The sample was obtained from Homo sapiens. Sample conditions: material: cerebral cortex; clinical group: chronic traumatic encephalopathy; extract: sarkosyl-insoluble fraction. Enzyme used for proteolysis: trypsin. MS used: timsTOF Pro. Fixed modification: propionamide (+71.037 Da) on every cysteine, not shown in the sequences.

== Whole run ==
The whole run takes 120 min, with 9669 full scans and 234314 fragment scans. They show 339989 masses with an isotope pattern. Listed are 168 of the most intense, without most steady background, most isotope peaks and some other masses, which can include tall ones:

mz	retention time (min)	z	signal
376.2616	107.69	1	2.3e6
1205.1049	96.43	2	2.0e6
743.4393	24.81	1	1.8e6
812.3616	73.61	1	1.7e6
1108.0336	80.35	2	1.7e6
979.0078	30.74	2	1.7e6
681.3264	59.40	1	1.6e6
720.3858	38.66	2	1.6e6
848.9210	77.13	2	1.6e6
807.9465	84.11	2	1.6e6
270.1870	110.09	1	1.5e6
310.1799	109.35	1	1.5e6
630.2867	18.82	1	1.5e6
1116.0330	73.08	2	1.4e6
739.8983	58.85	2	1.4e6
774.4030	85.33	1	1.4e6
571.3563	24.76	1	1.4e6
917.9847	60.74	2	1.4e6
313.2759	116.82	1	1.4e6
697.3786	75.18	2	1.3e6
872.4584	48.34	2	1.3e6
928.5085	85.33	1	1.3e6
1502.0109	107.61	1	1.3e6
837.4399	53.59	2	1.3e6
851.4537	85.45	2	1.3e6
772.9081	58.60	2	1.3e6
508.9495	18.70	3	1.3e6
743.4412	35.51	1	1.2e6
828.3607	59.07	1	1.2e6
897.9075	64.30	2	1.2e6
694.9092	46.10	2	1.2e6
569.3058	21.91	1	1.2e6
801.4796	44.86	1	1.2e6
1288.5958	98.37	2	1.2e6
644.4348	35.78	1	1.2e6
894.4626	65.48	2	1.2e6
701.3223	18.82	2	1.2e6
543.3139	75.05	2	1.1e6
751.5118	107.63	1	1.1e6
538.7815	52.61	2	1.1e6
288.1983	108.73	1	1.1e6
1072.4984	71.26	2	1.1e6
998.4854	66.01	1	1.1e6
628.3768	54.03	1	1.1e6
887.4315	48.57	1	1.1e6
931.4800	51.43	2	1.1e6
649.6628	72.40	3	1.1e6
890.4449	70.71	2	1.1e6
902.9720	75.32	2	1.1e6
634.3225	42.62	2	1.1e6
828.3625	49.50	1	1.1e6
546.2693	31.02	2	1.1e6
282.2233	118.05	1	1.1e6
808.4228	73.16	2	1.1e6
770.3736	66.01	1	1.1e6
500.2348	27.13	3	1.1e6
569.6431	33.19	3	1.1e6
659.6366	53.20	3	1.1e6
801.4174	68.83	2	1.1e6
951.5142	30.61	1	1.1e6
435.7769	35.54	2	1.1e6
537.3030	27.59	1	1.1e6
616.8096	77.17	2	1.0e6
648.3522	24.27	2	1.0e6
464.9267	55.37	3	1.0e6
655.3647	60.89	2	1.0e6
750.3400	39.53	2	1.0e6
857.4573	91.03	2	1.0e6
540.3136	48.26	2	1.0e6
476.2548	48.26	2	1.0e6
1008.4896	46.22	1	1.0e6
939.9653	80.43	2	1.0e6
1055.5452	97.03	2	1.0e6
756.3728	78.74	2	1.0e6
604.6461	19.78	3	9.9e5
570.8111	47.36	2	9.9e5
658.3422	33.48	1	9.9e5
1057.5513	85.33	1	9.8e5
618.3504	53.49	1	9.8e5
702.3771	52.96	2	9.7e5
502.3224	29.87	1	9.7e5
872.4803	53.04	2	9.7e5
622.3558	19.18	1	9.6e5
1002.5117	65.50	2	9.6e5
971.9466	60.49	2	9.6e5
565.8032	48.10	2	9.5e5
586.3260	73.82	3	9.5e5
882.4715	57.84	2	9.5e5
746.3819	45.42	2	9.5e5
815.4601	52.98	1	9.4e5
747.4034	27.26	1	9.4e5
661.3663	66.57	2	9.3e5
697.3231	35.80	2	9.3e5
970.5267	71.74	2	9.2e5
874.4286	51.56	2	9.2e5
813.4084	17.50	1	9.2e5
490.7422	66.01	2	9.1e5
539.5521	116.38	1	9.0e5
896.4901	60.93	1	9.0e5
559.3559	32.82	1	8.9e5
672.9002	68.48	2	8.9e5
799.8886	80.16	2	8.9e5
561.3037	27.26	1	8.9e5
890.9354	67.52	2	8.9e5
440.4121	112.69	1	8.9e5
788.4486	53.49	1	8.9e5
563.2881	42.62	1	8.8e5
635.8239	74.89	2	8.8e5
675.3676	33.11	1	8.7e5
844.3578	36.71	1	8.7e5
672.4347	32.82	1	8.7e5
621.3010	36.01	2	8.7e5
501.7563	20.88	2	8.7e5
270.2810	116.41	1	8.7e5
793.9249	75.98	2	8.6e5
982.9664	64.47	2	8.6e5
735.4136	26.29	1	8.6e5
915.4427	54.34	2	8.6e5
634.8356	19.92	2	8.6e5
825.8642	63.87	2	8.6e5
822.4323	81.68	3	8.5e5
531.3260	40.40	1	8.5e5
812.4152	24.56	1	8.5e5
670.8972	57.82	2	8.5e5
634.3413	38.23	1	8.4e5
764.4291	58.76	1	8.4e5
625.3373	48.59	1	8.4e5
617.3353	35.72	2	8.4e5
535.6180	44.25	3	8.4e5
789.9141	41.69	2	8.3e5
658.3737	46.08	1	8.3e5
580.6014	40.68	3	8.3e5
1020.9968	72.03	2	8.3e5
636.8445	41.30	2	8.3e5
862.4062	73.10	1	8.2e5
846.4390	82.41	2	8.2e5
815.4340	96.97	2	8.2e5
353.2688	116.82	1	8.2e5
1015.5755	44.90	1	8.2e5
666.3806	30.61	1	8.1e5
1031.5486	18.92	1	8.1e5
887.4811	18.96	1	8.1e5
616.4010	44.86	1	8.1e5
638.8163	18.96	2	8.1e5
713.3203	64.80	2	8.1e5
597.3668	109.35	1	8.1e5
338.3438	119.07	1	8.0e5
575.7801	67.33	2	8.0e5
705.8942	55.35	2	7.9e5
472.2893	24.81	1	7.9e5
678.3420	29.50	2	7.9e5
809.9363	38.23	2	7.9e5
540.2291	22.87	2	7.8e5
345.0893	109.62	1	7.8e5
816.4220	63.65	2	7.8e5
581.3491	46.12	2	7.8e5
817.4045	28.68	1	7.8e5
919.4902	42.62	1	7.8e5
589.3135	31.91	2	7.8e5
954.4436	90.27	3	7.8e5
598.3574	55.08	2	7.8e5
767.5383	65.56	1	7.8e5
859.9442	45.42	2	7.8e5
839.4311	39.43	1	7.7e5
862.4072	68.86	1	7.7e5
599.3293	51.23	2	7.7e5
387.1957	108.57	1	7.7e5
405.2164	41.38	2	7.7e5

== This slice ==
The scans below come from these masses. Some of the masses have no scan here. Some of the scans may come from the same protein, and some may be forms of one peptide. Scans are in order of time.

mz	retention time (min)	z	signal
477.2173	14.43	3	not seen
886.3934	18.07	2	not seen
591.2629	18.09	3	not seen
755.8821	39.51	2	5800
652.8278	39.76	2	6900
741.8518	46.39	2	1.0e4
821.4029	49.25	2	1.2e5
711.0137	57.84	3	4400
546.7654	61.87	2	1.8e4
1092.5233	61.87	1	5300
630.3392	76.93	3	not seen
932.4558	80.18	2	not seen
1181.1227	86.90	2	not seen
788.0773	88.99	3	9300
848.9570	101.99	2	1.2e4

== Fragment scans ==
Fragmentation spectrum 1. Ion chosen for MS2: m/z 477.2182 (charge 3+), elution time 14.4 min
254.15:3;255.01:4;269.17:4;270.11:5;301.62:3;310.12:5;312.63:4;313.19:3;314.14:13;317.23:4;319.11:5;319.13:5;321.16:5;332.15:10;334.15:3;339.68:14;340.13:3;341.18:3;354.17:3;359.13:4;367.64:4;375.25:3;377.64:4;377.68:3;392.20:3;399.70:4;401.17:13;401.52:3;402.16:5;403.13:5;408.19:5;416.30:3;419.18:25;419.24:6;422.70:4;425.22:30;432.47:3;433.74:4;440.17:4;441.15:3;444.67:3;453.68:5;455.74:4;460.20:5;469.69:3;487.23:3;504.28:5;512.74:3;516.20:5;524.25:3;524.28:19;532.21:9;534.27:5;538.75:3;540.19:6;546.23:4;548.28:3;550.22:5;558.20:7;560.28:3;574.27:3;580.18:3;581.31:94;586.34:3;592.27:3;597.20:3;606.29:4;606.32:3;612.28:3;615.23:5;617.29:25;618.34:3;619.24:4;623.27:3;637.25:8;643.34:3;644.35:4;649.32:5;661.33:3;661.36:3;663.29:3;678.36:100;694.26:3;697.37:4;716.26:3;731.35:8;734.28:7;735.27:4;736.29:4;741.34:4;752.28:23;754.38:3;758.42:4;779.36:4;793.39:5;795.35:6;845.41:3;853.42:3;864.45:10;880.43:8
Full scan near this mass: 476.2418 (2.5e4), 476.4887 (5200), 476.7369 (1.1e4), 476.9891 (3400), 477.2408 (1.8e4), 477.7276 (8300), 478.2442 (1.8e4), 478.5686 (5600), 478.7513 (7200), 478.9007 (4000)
Proposed sequence: HGHSMSDPGVSYR (confident)
From: Pyruvate dehydrogenase E1 component subunit alpha, somatic form, mitochondrial (PDHA1, P08559) (or a close relative)
Marked peaks: 310.12: b6-H2O 2+; 314.14: b3-H2O; 319.13: b6 2+; 321.16: y2-NH3; 332.15: b3; 339.68: y6 2+; 341.18: int. PGVS; 367.64: b7-H2O 2+; 401.17: b4-H2O; 408.19: y3-NH3; 419.18: b4; 425.22: y3; 444.67: b9-H2O 2+; 453.68: b9 2+; 524.28: y4; 532.21: b5-H2O; 550.22: b5; 581.31: y5; 619.24: b6-H2O; 637.25: b6; 661.33: y6-NH3; 678.36: y6; 734.28: b7-H2O; 752.28: b7; 793.39: y7; 880.43: y8

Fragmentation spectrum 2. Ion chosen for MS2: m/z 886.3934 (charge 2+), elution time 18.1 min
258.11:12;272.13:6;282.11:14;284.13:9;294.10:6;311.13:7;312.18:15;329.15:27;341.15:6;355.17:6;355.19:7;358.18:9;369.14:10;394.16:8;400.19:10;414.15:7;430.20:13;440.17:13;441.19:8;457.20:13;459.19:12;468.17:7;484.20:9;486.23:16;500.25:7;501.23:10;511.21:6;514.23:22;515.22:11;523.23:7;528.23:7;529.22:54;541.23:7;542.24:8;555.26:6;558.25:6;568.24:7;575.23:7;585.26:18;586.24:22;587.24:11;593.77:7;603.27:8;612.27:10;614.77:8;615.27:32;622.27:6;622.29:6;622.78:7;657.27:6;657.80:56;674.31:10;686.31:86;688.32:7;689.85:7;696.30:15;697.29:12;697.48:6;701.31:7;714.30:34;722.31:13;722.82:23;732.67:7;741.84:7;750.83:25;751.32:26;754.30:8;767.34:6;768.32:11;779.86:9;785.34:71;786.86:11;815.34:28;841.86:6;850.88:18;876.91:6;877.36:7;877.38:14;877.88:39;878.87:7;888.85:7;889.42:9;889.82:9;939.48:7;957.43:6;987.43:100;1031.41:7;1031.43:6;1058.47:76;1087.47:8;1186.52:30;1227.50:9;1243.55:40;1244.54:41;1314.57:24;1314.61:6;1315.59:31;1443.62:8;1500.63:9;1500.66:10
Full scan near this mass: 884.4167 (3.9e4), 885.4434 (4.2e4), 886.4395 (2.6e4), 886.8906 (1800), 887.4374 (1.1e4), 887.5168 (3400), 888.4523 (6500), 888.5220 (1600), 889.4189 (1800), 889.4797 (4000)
Proposed sequence: AEAGEAGQATAEAECHR (confident)
From: Probable bifunctional dTTP/UTP pyrophosphatase/methyltransferase protein (ASMTL, O95671)
Marked peaks: 258.11: int. EAG; 272.13: b3; 311.13: b4-H2O; 312.18: y2; 329.15: b4; 440.17: b5-H2O; 486.23: y3; 501.23: a6; 511.21: b6-H2O; 529.22: b6; 558.25: a7; 568.24: b7-H2O; 585.26: y10-NH3 2+; 586.24: b7; 593.77: y10 2+; 615.27: y4; 622.27: y11 2+; 657.80: y12 2+; 686.31: y5; 696.30: b8-H2O; 697.29: b8-NH3; 714.30: b8; 722.31: y13 2+; 741.84: y14-H2O 2+; 750.83: y14 2+; 767.34: b9-H2O; 768.32: b9-NH3; 785.34: b9; 815.34: y6; 841.86: y16-H2O 2+; 850.88: y16 2+; 877.38: precursor-H2O 2+; 877.88: precursor-NH3 2+; 957.43: b11; 987.43: y8; 1058.47: y9; 1186.52: y10; 1243.55: y11; 1244.54: y11 iso1; 1314.57: y12; 1443.62: y13; 1500.66: y14

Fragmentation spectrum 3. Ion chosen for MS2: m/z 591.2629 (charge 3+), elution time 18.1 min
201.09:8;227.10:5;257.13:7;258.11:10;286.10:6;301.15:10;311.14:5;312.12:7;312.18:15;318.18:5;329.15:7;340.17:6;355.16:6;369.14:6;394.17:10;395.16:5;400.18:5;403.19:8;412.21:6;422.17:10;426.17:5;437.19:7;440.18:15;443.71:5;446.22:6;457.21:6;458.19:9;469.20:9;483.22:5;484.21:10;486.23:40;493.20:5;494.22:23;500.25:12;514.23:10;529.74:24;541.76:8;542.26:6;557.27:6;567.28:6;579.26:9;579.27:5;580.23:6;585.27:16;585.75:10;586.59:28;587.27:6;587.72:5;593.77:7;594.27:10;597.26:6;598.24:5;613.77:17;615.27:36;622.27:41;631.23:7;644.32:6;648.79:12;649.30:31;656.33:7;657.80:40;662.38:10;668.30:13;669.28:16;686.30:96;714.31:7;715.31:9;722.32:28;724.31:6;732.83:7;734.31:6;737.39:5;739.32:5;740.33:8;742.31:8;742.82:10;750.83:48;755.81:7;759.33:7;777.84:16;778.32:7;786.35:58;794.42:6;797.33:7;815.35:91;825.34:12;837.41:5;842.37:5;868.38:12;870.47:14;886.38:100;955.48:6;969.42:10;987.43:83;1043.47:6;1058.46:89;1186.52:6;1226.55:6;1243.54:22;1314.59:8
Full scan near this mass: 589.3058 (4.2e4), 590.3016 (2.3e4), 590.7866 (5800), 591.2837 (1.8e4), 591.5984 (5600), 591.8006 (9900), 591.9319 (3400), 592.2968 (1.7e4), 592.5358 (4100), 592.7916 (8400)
The same neutral mass as scan 2, in a different charge state and at about the same time. The peaks in common include that scan's y10, y10 2+, y11, y11 2+, y12, y12 2+, y13 2+ and y14 2+.
Proposed sequence: AEAGEAGQATAEAECHR (confident)
From: Probable bifunctional dTTP/UTP pyrophosphatase/methyltransferase protein (ASMTL, O95671)
Marked peaks: 257.13: int. AGQ; 258.11: int. EAG; 311.14: b4-H2O; 312.12: int. CH; 312.18: y2; 329.15: b4; 440.18: b5-H2O; 458.19: b5; 469.20: y3-NH3; 486.23: y3; 494.22: y8 2+; 529.74: y9 2+; 585.27: precursor-H2O 3+; 593.77: y10 2+; 594.27: y10 2+ iso1; 597.26: y4-H2O; 598.24: y4-NH3; 613.77: y11-NH3 2+; 615.27: y4; 622.27: y11 2+; 648.79: y12-H2O 2+; 649.30: y12-NH3 2+; 657.80: y12 2+; 668.30: y5-H2O; 669.28: y5-NH3; 686.30: y5; 714.31: b8; 722.32: y13 2+; 742.31: y14-NH3 2+; 742.82: y14-NH3 2+ iso1; 750.83: y14 2+; 777.84: y15-NH3 2+; 786.35: y15 2+; 797.33: y6-H2O; 815.35: y6; 868.38: b10-H2O; 886.38: b10; 969.42: y8-H2O; 987.43: y8; 1058.46: y9; 1186.52: y10; 1243.54: y11; 1314.59: y12

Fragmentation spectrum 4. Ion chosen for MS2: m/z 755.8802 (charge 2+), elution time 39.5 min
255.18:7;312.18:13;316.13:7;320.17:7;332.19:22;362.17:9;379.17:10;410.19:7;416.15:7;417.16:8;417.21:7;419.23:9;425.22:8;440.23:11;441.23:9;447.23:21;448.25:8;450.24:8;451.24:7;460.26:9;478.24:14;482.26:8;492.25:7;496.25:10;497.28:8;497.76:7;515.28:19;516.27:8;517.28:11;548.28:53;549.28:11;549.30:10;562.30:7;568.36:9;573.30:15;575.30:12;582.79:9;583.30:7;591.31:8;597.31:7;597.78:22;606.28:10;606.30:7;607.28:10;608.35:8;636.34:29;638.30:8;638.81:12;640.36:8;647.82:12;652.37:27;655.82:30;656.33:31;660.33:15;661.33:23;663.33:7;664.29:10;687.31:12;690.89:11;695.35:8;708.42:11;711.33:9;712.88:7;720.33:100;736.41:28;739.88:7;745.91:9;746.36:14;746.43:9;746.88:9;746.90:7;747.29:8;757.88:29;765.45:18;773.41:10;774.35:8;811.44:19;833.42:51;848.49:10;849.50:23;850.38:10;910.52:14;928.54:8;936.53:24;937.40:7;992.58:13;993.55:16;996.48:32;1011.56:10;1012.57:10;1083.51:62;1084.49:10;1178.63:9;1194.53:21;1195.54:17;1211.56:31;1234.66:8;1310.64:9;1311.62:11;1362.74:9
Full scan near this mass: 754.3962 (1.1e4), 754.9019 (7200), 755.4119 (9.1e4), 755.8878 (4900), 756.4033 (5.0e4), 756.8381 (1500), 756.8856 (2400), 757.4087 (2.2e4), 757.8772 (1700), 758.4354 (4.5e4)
Proposed sequence: TVVQSYLGDTHYK (confident)
From: Plasma membrane calcium-transporting ATPase 3 (ATP2B3, Q16720)
Marked peaks: 417.21: y7 2+; 447.23: y3; 492.25: int. QSYL; 497.28: b5-H2O; 515.28: b5; 548.28: y4; 597.78: y10-NH3 2+; 606.28: y10 2+; 655.82: y11 2+; 656.33: y11 2+ iso1; 660.33: b6-H2O; 720.33: y6; 746.88: precursor-H2O 2+; 773.41: b7-H2O; 833.42: y7; 996.48: y8; 1083.51: y9; 1194.53: y10-NH3; 1211.56: y10; 1310.64: y11

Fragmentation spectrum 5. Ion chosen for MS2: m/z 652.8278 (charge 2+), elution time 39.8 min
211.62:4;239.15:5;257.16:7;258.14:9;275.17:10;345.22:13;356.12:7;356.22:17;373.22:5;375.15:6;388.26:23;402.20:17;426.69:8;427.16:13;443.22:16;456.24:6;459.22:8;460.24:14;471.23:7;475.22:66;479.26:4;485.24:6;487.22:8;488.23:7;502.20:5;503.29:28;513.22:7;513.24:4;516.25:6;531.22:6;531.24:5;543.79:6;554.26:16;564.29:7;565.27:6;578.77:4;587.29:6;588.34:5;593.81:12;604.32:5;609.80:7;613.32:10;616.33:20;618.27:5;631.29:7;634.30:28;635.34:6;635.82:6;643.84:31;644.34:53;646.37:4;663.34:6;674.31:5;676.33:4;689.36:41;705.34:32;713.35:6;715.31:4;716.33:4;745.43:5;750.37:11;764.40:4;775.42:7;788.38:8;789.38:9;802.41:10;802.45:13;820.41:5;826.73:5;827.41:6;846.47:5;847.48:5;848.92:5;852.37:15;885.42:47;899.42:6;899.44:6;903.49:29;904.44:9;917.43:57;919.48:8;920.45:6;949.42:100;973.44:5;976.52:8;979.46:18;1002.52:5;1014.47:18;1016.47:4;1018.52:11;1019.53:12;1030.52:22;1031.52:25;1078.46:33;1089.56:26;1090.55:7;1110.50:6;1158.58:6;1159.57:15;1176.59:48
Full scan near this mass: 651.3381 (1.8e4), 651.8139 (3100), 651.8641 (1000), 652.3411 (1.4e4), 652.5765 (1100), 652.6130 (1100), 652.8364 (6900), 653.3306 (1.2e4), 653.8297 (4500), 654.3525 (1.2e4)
Proposed sequence: IIEPM(ox)ACDGLR (confident)
From: Plasma membrane calcium-transporting ATPase 3 (ATP2B3, Q16720)
Marked peaks: 345.22: y3; 356.22: b3; 426.69: y7 2+; 443.22: y4-NH3; 460.24: y4; 475.22: y8 2+; 487.22: int. IEPM(ox); 531.22: y9-NH3 2+; 634.30: y5; 705.34: y6; 788.38: y7-CH4SO; 852.37: y7; 885.42: y8-CH4SO; 949.42: y8; 1014.47: y9-CH4SO; 1078.46: y9
Probably mixed in: KSADTLWDIQK/2 at m/z 652.85, with 275.17: y2; 388.26: y3; 402.20: b4; 503.29: y4; 616.33: b6; 689.36: y5; 802.41: b7; 802.45: y6; 903.49: y7; 917.43: b8; 1018.52: y8; 1030.52: b9; 1089.56: y9; 1158.58: b10; 1176.59: y10

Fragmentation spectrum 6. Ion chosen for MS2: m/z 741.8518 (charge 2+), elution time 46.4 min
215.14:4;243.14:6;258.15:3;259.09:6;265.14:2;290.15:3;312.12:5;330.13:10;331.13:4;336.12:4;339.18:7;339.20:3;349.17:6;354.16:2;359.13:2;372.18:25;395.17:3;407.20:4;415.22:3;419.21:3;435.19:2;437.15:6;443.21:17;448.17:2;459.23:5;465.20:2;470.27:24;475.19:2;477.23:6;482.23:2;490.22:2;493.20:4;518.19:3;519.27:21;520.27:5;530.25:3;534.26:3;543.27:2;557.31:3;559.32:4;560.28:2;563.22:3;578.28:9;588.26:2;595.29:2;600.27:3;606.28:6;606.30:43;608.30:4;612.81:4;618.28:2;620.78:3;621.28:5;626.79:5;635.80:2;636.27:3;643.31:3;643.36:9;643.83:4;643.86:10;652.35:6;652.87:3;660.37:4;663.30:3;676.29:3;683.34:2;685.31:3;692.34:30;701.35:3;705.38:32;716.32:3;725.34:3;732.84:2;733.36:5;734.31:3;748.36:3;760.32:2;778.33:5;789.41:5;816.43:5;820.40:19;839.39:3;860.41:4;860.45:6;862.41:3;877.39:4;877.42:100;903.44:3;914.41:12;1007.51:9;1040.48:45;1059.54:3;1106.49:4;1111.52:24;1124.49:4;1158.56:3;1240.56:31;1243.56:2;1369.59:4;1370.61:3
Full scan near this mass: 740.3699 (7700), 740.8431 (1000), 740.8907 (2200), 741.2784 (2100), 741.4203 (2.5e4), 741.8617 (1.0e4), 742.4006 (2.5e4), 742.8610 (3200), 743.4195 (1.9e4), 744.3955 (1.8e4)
Proposed sequence: IEEAYGDVSGLCR (confident)
From: Plasma membrane calcium-transporting ATPase 3 (ATP2B3, Q16720)
Marked peaks: 243.14: b2; 258.15: int. SGL; 259.09: int. EE; 312.12: int. EEA-H2O; 330.13: int. EEA; 336.12: int. YGD; 349.17: y2; 354.16: b3-H2O; 372.18: b3; 415.22: a4; 443.21: b4; 493.20: int. EEAY; 519.27: y4; 578.28: a5; 588.26: b5-H2O; 606.28: b5; 606.30: y5; 620.78: y11 2+; 663.30: b6; 676.29: y12-H2O 2+; 685.31: y12 2+; 705.38: y6; 732.84: precursor-H2O 2+; 760.32: b7-H2O; 778.33: b7; 820.40: y7; 860.41: y8-NH3; 877.39: b8; 877.42: y8; 1040.48: y9; 1111.52: y10; 1240.56: y11; 1369.59: y12

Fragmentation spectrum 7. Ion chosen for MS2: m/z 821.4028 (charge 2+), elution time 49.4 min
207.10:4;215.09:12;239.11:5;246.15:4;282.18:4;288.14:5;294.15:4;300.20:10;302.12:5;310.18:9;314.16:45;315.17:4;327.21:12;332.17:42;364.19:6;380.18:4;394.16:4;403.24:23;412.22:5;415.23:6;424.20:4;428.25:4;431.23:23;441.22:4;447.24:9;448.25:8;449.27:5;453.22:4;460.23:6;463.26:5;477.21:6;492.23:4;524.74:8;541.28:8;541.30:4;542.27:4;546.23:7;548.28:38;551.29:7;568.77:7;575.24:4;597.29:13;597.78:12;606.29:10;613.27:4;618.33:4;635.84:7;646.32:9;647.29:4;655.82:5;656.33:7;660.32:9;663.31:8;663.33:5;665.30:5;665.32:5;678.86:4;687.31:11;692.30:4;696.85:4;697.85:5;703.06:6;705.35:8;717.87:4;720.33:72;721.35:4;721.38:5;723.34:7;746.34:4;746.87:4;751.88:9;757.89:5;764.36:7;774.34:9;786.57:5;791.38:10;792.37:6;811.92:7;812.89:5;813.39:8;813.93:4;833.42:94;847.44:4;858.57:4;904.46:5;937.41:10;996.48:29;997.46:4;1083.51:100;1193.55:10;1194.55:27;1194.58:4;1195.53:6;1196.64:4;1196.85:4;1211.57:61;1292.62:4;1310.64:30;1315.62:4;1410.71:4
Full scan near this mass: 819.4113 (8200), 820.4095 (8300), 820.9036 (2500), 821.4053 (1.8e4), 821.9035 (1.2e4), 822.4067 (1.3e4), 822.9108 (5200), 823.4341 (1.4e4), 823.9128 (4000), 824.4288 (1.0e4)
Compared with scan 4, the neutral mass is about 131.05 Da heavier. Shared peaks include scan 4's y6, y7, y8, y9, y10, y10 2+, y11 and y11 2+. Shifted by that mass: that scan's b5 to 646.32 (b6 here).
Proposed sequence: MTVVQSYLGDTHYK (confident)
From: Plasma membrane calcium-transporting ATPase 3 (ATP2B3, Q16720)
Marked peaks: 239.11: int. TH; 310.18: y2; 314.16: b3-H2O; 315.17: int. VQS; 332.17: b3; 364.19: int. SYL; 403.24: a4; 431.23: b4; 447.24: y3; 541.28: b5-H2O; 548.28: y4; 597.29: y10-H2O 2+; 597.78: y10-NH3 2+; 606.29: y10 2+; 618.33: a6; 646.32: b6; 655.82: y11 2+; 663.31: y5; 696.85: y12-NH3 2+; 705.35: y12 2+; 720.33: y6; 746.87: y13-H2O 2+; 791.38: b7-H2O; 792.37: b7-NH3; 812.89: precursor-NH3 2+; 813.39: precursor-NH3 2+ iso1; 833.42: y7; 904.46: b8-H2O; 996.48: y8; 1083.51: y9; 1193.55: y10-H2O; 1194.55: y10-NH3; 1211.57: y10; 1292.62: y11-H2O; 1310.64: y11

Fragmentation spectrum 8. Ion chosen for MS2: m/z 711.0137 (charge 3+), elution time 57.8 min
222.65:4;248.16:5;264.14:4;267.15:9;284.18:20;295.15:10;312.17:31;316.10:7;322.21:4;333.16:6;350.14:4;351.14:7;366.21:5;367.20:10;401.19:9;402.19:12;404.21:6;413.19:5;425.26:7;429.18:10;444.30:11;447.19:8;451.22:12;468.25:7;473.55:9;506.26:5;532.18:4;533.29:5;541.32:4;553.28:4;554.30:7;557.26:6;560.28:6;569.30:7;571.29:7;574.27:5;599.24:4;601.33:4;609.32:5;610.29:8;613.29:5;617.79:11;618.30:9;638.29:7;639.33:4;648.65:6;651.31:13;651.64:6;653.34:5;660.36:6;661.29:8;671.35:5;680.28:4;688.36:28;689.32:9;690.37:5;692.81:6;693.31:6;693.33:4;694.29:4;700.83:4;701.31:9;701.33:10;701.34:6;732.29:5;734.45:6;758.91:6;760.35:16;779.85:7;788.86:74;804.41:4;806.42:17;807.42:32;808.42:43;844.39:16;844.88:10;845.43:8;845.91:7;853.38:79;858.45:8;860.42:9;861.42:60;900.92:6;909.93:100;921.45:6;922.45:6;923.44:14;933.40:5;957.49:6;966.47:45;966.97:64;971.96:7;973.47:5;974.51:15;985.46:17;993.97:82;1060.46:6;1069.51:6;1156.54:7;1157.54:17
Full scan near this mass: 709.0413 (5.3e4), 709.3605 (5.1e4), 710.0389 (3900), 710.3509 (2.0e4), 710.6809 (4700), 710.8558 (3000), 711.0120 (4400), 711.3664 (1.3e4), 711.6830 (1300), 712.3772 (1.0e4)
Proposed sequence: unidentified

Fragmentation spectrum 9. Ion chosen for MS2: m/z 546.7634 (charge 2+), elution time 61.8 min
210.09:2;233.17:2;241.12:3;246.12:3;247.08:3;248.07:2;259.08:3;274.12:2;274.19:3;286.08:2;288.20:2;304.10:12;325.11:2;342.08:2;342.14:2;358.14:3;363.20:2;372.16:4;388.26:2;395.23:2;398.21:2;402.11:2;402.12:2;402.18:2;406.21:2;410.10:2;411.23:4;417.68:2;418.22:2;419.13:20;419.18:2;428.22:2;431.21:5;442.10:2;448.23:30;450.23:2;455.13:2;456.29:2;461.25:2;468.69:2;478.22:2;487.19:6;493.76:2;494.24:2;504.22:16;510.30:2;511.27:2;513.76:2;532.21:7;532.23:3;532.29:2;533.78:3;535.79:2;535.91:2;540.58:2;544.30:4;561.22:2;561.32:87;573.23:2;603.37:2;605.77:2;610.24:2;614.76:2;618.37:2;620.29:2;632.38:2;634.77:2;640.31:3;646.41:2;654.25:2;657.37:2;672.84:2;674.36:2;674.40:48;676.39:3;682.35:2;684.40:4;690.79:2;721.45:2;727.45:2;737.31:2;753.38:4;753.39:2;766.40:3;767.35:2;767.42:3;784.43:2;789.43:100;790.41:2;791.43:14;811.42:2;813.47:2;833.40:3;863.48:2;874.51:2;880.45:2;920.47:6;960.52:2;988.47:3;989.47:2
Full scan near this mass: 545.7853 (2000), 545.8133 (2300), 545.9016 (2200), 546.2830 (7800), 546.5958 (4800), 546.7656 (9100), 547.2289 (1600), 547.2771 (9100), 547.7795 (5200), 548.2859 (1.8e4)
Proposed sequence: DGMDILCVR (confident)
From: Pyruvate dehydrogenase E1 component subunit alpha, somatic form, mitochondrial (PDHA1, P08559)
Marked peaks: 274.19: y2; 286.08: b3-H2O; 304.10: b3; 419.13: b4; 431.21: y3-NH3; 448.23: y3; 504.22: a5; 532.21: b5; 544.30: y4-NH3; 561.32: y4; 657.37: y5-NH3; 674.40: y5; 789.43: y6; 920.47: y7

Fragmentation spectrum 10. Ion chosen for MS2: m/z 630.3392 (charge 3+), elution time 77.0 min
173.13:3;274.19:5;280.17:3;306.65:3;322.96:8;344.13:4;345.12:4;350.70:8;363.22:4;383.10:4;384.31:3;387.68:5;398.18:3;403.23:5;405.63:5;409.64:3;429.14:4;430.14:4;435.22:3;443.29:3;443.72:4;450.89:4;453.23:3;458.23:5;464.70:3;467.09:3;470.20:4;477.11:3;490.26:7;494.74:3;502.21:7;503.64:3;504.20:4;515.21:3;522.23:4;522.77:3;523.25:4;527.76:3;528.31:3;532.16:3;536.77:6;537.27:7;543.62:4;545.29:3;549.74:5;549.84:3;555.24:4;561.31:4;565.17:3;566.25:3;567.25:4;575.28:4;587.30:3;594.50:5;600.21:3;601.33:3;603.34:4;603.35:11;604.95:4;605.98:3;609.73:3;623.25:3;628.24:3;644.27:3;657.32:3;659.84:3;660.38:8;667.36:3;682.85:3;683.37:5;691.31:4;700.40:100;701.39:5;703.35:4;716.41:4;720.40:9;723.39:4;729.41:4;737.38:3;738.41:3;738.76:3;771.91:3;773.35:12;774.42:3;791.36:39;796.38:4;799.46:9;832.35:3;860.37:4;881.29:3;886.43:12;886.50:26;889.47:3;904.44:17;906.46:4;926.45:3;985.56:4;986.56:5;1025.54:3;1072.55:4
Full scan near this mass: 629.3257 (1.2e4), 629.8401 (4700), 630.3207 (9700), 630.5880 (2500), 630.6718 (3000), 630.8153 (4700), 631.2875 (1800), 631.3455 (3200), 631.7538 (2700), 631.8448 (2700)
Proposed sequence: EDKEAFAIVSVPLSEVR (confident)
From: Inositol 1,4,5-trisphosphate-gated calcium channel ITPR2 (ITPR2, Q14571)
Marked peaks: 274.19: y2; 350.70: y6 2+; 403.23: y3; 443.72: b8-H2O 2+; 490.26: y4; 502.21: b4; 536.77: b10-H2O 2+; 537.27: b10-NH3 2+; 555.24: b5-H2O; 603.35: y5; 683.37: y6-NH3; 700.40: y6; 773.35: b7-H2O; 791.36: b7; 799.46: y7; 886.43: b8-H2O; 886.50: y8; 904.44: b8; 985.56: y9; 1072.55: b10-H2O

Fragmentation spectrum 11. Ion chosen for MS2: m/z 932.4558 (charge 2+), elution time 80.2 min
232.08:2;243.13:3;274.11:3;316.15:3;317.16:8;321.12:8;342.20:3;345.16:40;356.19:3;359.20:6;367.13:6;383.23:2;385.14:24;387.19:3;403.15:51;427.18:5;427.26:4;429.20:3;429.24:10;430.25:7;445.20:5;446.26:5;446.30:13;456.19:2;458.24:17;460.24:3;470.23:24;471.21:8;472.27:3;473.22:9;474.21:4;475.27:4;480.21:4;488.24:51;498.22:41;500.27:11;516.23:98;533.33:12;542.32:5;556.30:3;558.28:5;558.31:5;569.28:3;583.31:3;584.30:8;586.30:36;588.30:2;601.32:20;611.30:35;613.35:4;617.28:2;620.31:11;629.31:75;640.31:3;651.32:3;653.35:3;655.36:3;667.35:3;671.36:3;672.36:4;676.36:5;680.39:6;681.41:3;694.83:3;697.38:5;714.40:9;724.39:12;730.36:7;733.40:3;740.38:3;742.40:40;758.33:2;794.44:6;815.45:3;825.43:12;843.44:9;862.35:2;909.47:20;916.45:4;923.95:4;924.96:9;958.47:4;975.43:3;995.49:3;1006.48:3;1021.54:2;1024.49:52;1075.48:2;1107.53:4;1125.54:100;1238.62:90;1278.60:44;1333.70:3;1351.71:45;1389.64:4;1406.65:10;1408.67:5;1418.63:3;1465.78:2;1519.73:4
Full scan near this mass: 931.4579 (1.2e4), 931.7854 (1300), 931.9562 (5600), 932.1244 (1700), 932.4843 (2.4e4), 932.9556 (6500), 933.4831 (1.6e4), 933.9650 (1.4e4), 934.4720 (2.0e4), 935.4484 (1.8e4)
Proposed sequence: CGIIQPGEDFLCLEGK (confident)
From: Plasma membrane calcium-transporting ATPase 3 (ATP2B3, Q16720)
Marked peaks: 316.15: y3-NH3; 317.16: a3; 345.16: b3; 429.24: y4-NH3; 430.25: a4; 446.26: y4; 458.24: b4; 558.31: a5; 569.28: b5-NH3; 586.30: b5; 620.31: y5; 694.83: y12-H2O 2+; 733.40: y6; 740.38: b7; 923.95: precursor-NH3 2+; 995.49: y8; 1278.60: y11; 1389.64: y12-NH3; 1406.65: y12; 1418.63: b12; 1519.73: y13

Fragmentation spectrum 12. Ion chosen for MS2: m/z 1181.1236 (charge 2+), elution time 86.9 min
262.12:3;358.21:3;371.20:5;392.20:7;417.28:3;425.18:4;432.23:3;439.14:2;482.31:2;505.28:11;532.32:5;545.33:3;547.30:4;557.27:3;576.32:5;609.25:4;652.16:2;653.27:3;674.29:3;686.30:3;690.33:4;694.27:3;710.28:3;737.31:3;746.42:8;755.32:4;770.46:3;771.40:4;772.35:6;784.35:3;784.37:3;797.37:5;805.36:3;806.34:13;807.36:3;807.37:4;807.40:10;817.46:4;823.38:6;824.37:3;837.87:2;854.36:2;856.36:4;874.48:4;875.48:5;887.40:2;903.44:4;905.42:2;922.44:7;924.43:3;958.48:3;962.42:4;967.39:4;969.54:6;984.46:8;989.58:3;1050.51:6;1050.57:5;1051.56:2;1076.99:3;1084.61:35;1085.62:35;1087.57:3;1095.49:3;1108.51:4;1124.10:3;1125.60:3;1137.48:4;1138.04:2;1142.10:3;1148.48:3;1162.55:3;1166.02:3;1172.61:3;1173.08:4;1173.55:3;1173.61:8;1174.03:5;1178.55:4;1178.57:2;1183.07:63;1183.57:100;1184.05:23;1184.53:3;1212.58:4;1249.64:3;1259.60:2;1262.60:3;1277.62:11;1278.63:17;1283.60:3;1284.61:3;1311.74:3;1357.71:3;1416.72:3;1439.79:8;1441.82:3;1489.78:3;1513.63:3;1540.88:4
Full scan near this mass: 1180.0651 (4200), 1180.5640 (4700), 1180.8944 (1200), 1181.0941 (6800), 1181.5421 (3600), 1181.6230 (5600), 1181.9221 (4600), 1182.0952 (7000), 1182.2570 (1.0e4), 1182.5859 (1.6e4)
Proposed sequence: NFYGGNGIVGAQVPLGAGIALACK (confident)
From: Pyruvate dehydrogenase E1 component subunit alpha, somatic form, mitochondrial (PDHA1, P08559)
Marked peaks: 262.12: b2; 392.20: y3; 425.18: b3; 505.28: y4; 576.32: y5; 653.27: b6; 710.28: b7; 746.42: y7; 805.36: b8-H2O; 806.34: b8-NH3; 817.46: y8; 823.38: b8; 874.48: y9; 905.42: b9-NH3; 922.44: b9; 962.42: b10-NH3; 1050.51: b11; 1050.57: y22 2+; 1084.61: y11; 1085.62: y11 iso1; 1124.10: y23 2+; 1172.61: precursor-NH3 2+; 1178.55: b12; 1259.60: b13-H2O; 1277.62: b13; 1278.63: b13 iso1; 1311.74: y13; 1439.79: y15

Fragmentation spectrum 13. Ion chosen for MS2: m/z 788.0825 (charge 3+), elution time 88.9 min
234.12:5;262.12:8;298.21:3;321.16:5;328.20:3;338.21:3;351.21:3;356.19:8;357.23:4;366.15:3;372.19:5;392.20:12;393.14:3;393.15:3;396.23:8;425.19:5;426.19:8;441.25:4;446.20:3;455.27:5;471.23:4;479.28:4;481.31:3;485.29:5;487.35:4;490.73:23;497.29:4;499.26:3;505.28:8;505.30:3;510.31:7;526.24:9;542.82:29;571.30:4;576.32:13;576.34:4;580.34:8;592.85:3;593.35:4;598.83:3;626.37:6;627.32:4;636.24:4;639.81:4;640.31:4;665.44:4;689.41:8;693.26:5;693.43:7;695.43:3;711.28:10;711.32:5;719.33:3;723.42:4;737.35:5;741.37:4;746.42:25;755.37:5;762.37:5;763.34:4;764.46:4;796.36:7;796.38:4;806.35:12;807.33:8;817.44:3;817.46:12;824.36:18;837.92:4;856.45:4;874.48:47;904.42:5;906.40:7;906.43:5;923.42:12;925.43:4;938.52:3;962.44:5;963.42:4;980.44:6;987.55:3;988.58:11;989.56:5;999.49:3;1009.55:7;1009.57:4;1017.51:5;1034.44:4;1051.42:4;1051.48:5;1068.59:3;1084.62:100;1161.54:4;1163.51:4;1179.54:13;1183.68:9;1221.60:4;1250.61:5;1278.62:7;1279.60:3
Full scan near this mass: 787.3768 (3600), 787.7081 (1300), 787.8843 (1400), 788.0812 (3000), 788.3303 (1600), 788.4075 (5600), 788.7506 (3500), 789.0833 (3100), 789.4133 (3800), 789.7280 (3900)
Against scan 12, this peptide measures about 0.99 Da heavier. The peaks in common include that scan's b3, y3, y4, y5, y7, y8, y9 and y11. Moved by the same mass: scan 12's b7 to 711.28, b8 to 824.36, b9 to 923.42, b11 to 1051.48, b12 to 1179.54.
Proposed sequence: NFYGGN(deam)GIVGAQVPLGAGIALACK (fairly confident)
From: Pyruvate dehydrogenase E1 component subunit alpha, somatic form, mitochondrial (PDHA1, P08559)
Marked peaks: 234.12: a2; 262.12: b2; 298.21: int. IAL; 321.16: y2; 356.19: int. VGAQ; 392.20: y3; 396.23: int. AQVP; 425.19: b3; 505.28: y4; 542.82: y11 2+; 576.32: y5; 636.24: b6-H2O; 689.41: y6; 693.26: b7-H2O; 711.28: b7; 746.42: y7; 796.36: a8; 806.35: b8-H2O; 807.33: b8-NH3; 817.46: y8; 824.36: b8; 874.48: y9; 906.40: b9-NH3; 923.42: b9; 962.44: b10-H2O; 963.42: b10-NH3; 980.44: b10; 987.55: y10; 1034.44: b11-NH3; 1051.48: b11; 1084.62: y11; 1161.54: b12-H2O; 1179.54: b12; 1183.68: y12; 1250.61: a13; 1278.62: b13

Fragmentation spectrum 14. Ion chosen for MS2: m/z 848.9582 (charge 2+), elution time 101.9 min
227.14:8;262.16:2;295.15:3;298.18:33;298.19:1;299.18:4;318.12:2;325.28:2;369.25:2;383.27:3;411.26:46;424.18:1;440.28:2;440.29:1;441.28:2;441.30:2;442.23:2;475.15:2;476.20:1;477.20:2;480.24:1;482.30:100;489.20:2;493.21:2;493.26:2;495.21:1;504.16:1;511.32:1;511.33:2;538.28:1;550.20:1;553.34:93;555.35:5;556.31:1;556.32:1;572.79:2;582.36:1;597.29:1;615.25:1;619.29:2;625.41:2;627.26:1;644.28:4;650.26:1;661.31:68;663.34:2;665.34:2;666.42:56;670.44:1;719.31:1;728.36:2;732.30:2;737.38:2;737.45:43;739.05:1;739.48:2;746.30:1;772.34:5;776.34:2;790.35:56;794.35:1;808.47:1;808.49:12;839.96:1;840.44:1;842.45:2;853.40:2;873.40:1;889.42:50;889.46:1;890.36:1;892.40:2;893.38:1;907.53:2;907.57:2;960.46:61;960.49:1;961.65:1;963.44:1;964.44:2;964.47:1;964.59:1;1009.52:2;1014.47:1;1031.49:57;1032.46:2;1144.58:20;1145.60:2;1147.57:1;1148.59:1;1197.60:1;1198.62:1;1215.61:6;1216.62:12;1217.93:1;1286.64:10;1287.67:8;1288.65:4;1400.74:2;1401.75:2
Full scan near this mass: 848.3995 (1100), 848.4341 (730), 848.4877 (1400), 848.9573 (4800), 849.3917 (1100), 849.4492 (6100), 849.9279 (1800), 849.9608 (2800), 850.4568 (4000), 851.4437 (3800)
Proposed sequence: (ac)-ALALAALAAVEPACGSR (confident)
From: NEDD4 family-interacting protein 1 (NDFIP1, Q9BT67)
Marked peaks: 227.14: b2; 298.18: b3; 369.25: int. LALA; 383.27: a4; 411.26: b4; 476.20: y4-NH3; 482.30: b5; 493.21: y4; 553.34: b6; 572.79: y11 2+; 644.28: y6-NH3; 661.31: y6; 666.42: b7; 737.45: b8; 772.34: y7-H2O; 790.35: y7; 808.49: b9; 839.96: precursor-H2O 2+; 840.44: precursor-NH3 2+; 889.42: y8; 907.57: b10; 960.46: y9; 1014.47: y10-NH3; 1031.49: y10; 1144.58: y11; 1197.60: y12-H2O; 1215.61: y12; 1286.64: y13

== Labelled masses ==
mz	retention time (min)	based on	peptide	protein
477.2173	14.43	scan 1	HGHSMSDPGVSYR	PDHA1 (or a close relative)
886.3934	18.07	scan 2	AEAGEAGQATAEAECHR	ASMTL
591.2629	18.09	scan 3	AEAGEAGQATAEAECHR	ASMTL
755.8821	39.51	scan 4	TVVQSYLGDTHYK	ATP2B3
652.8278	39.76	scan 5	IIEPM(ox)ACDGLR	ATP2B3
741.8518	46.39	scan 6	IEEAYGDVSGLCR	ATP2B3
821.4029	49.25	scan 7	MTVVQSYLGDTHYK	ATP2B3
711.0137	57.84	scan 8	unassigned	-
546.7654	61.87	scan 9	DGMDILCVR	PDHA1
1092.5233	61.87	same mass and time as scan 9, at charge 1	DGMDILCVR	PDHA1
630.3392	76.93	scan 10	EDKEAFAIVSVPLSEVR	ITPR2
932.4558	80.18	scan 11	CGIIQPGEDFLCLEGK	ATP2B3
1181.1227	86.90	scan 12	NFYGGNGIVGAQVPLGAGIALACK	PDHA1
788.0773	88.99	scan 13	NFYGGN(deam)GIVGAQVPLGAGIALACK	PDHA1
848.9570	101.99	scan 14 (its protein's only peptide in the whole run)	(ac)-ALALAALAAVEPACGSR	NDFIP1 (rests on one peptide)

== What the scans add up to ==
- Scans 1, 9, 12 and 13: 3 peptides of Pyruvate dehydrogenase E1 component subunit alpha, somatic form, mitochondrial (PDHA1, P08559). These scans cover residues 159-182, 255-263 and 290-302 of its 390 residues. 1 of the peptides could also come from a close relative.
- Scans 4, 5, 6, 7 and 11: 5 peptides of Plasma membrane calcium-transporting ATPase 3 (ATP2B3, Q16720). These scans cover residues 49-61, 483-496, 634-644 and 719-734 of its 1220 residues.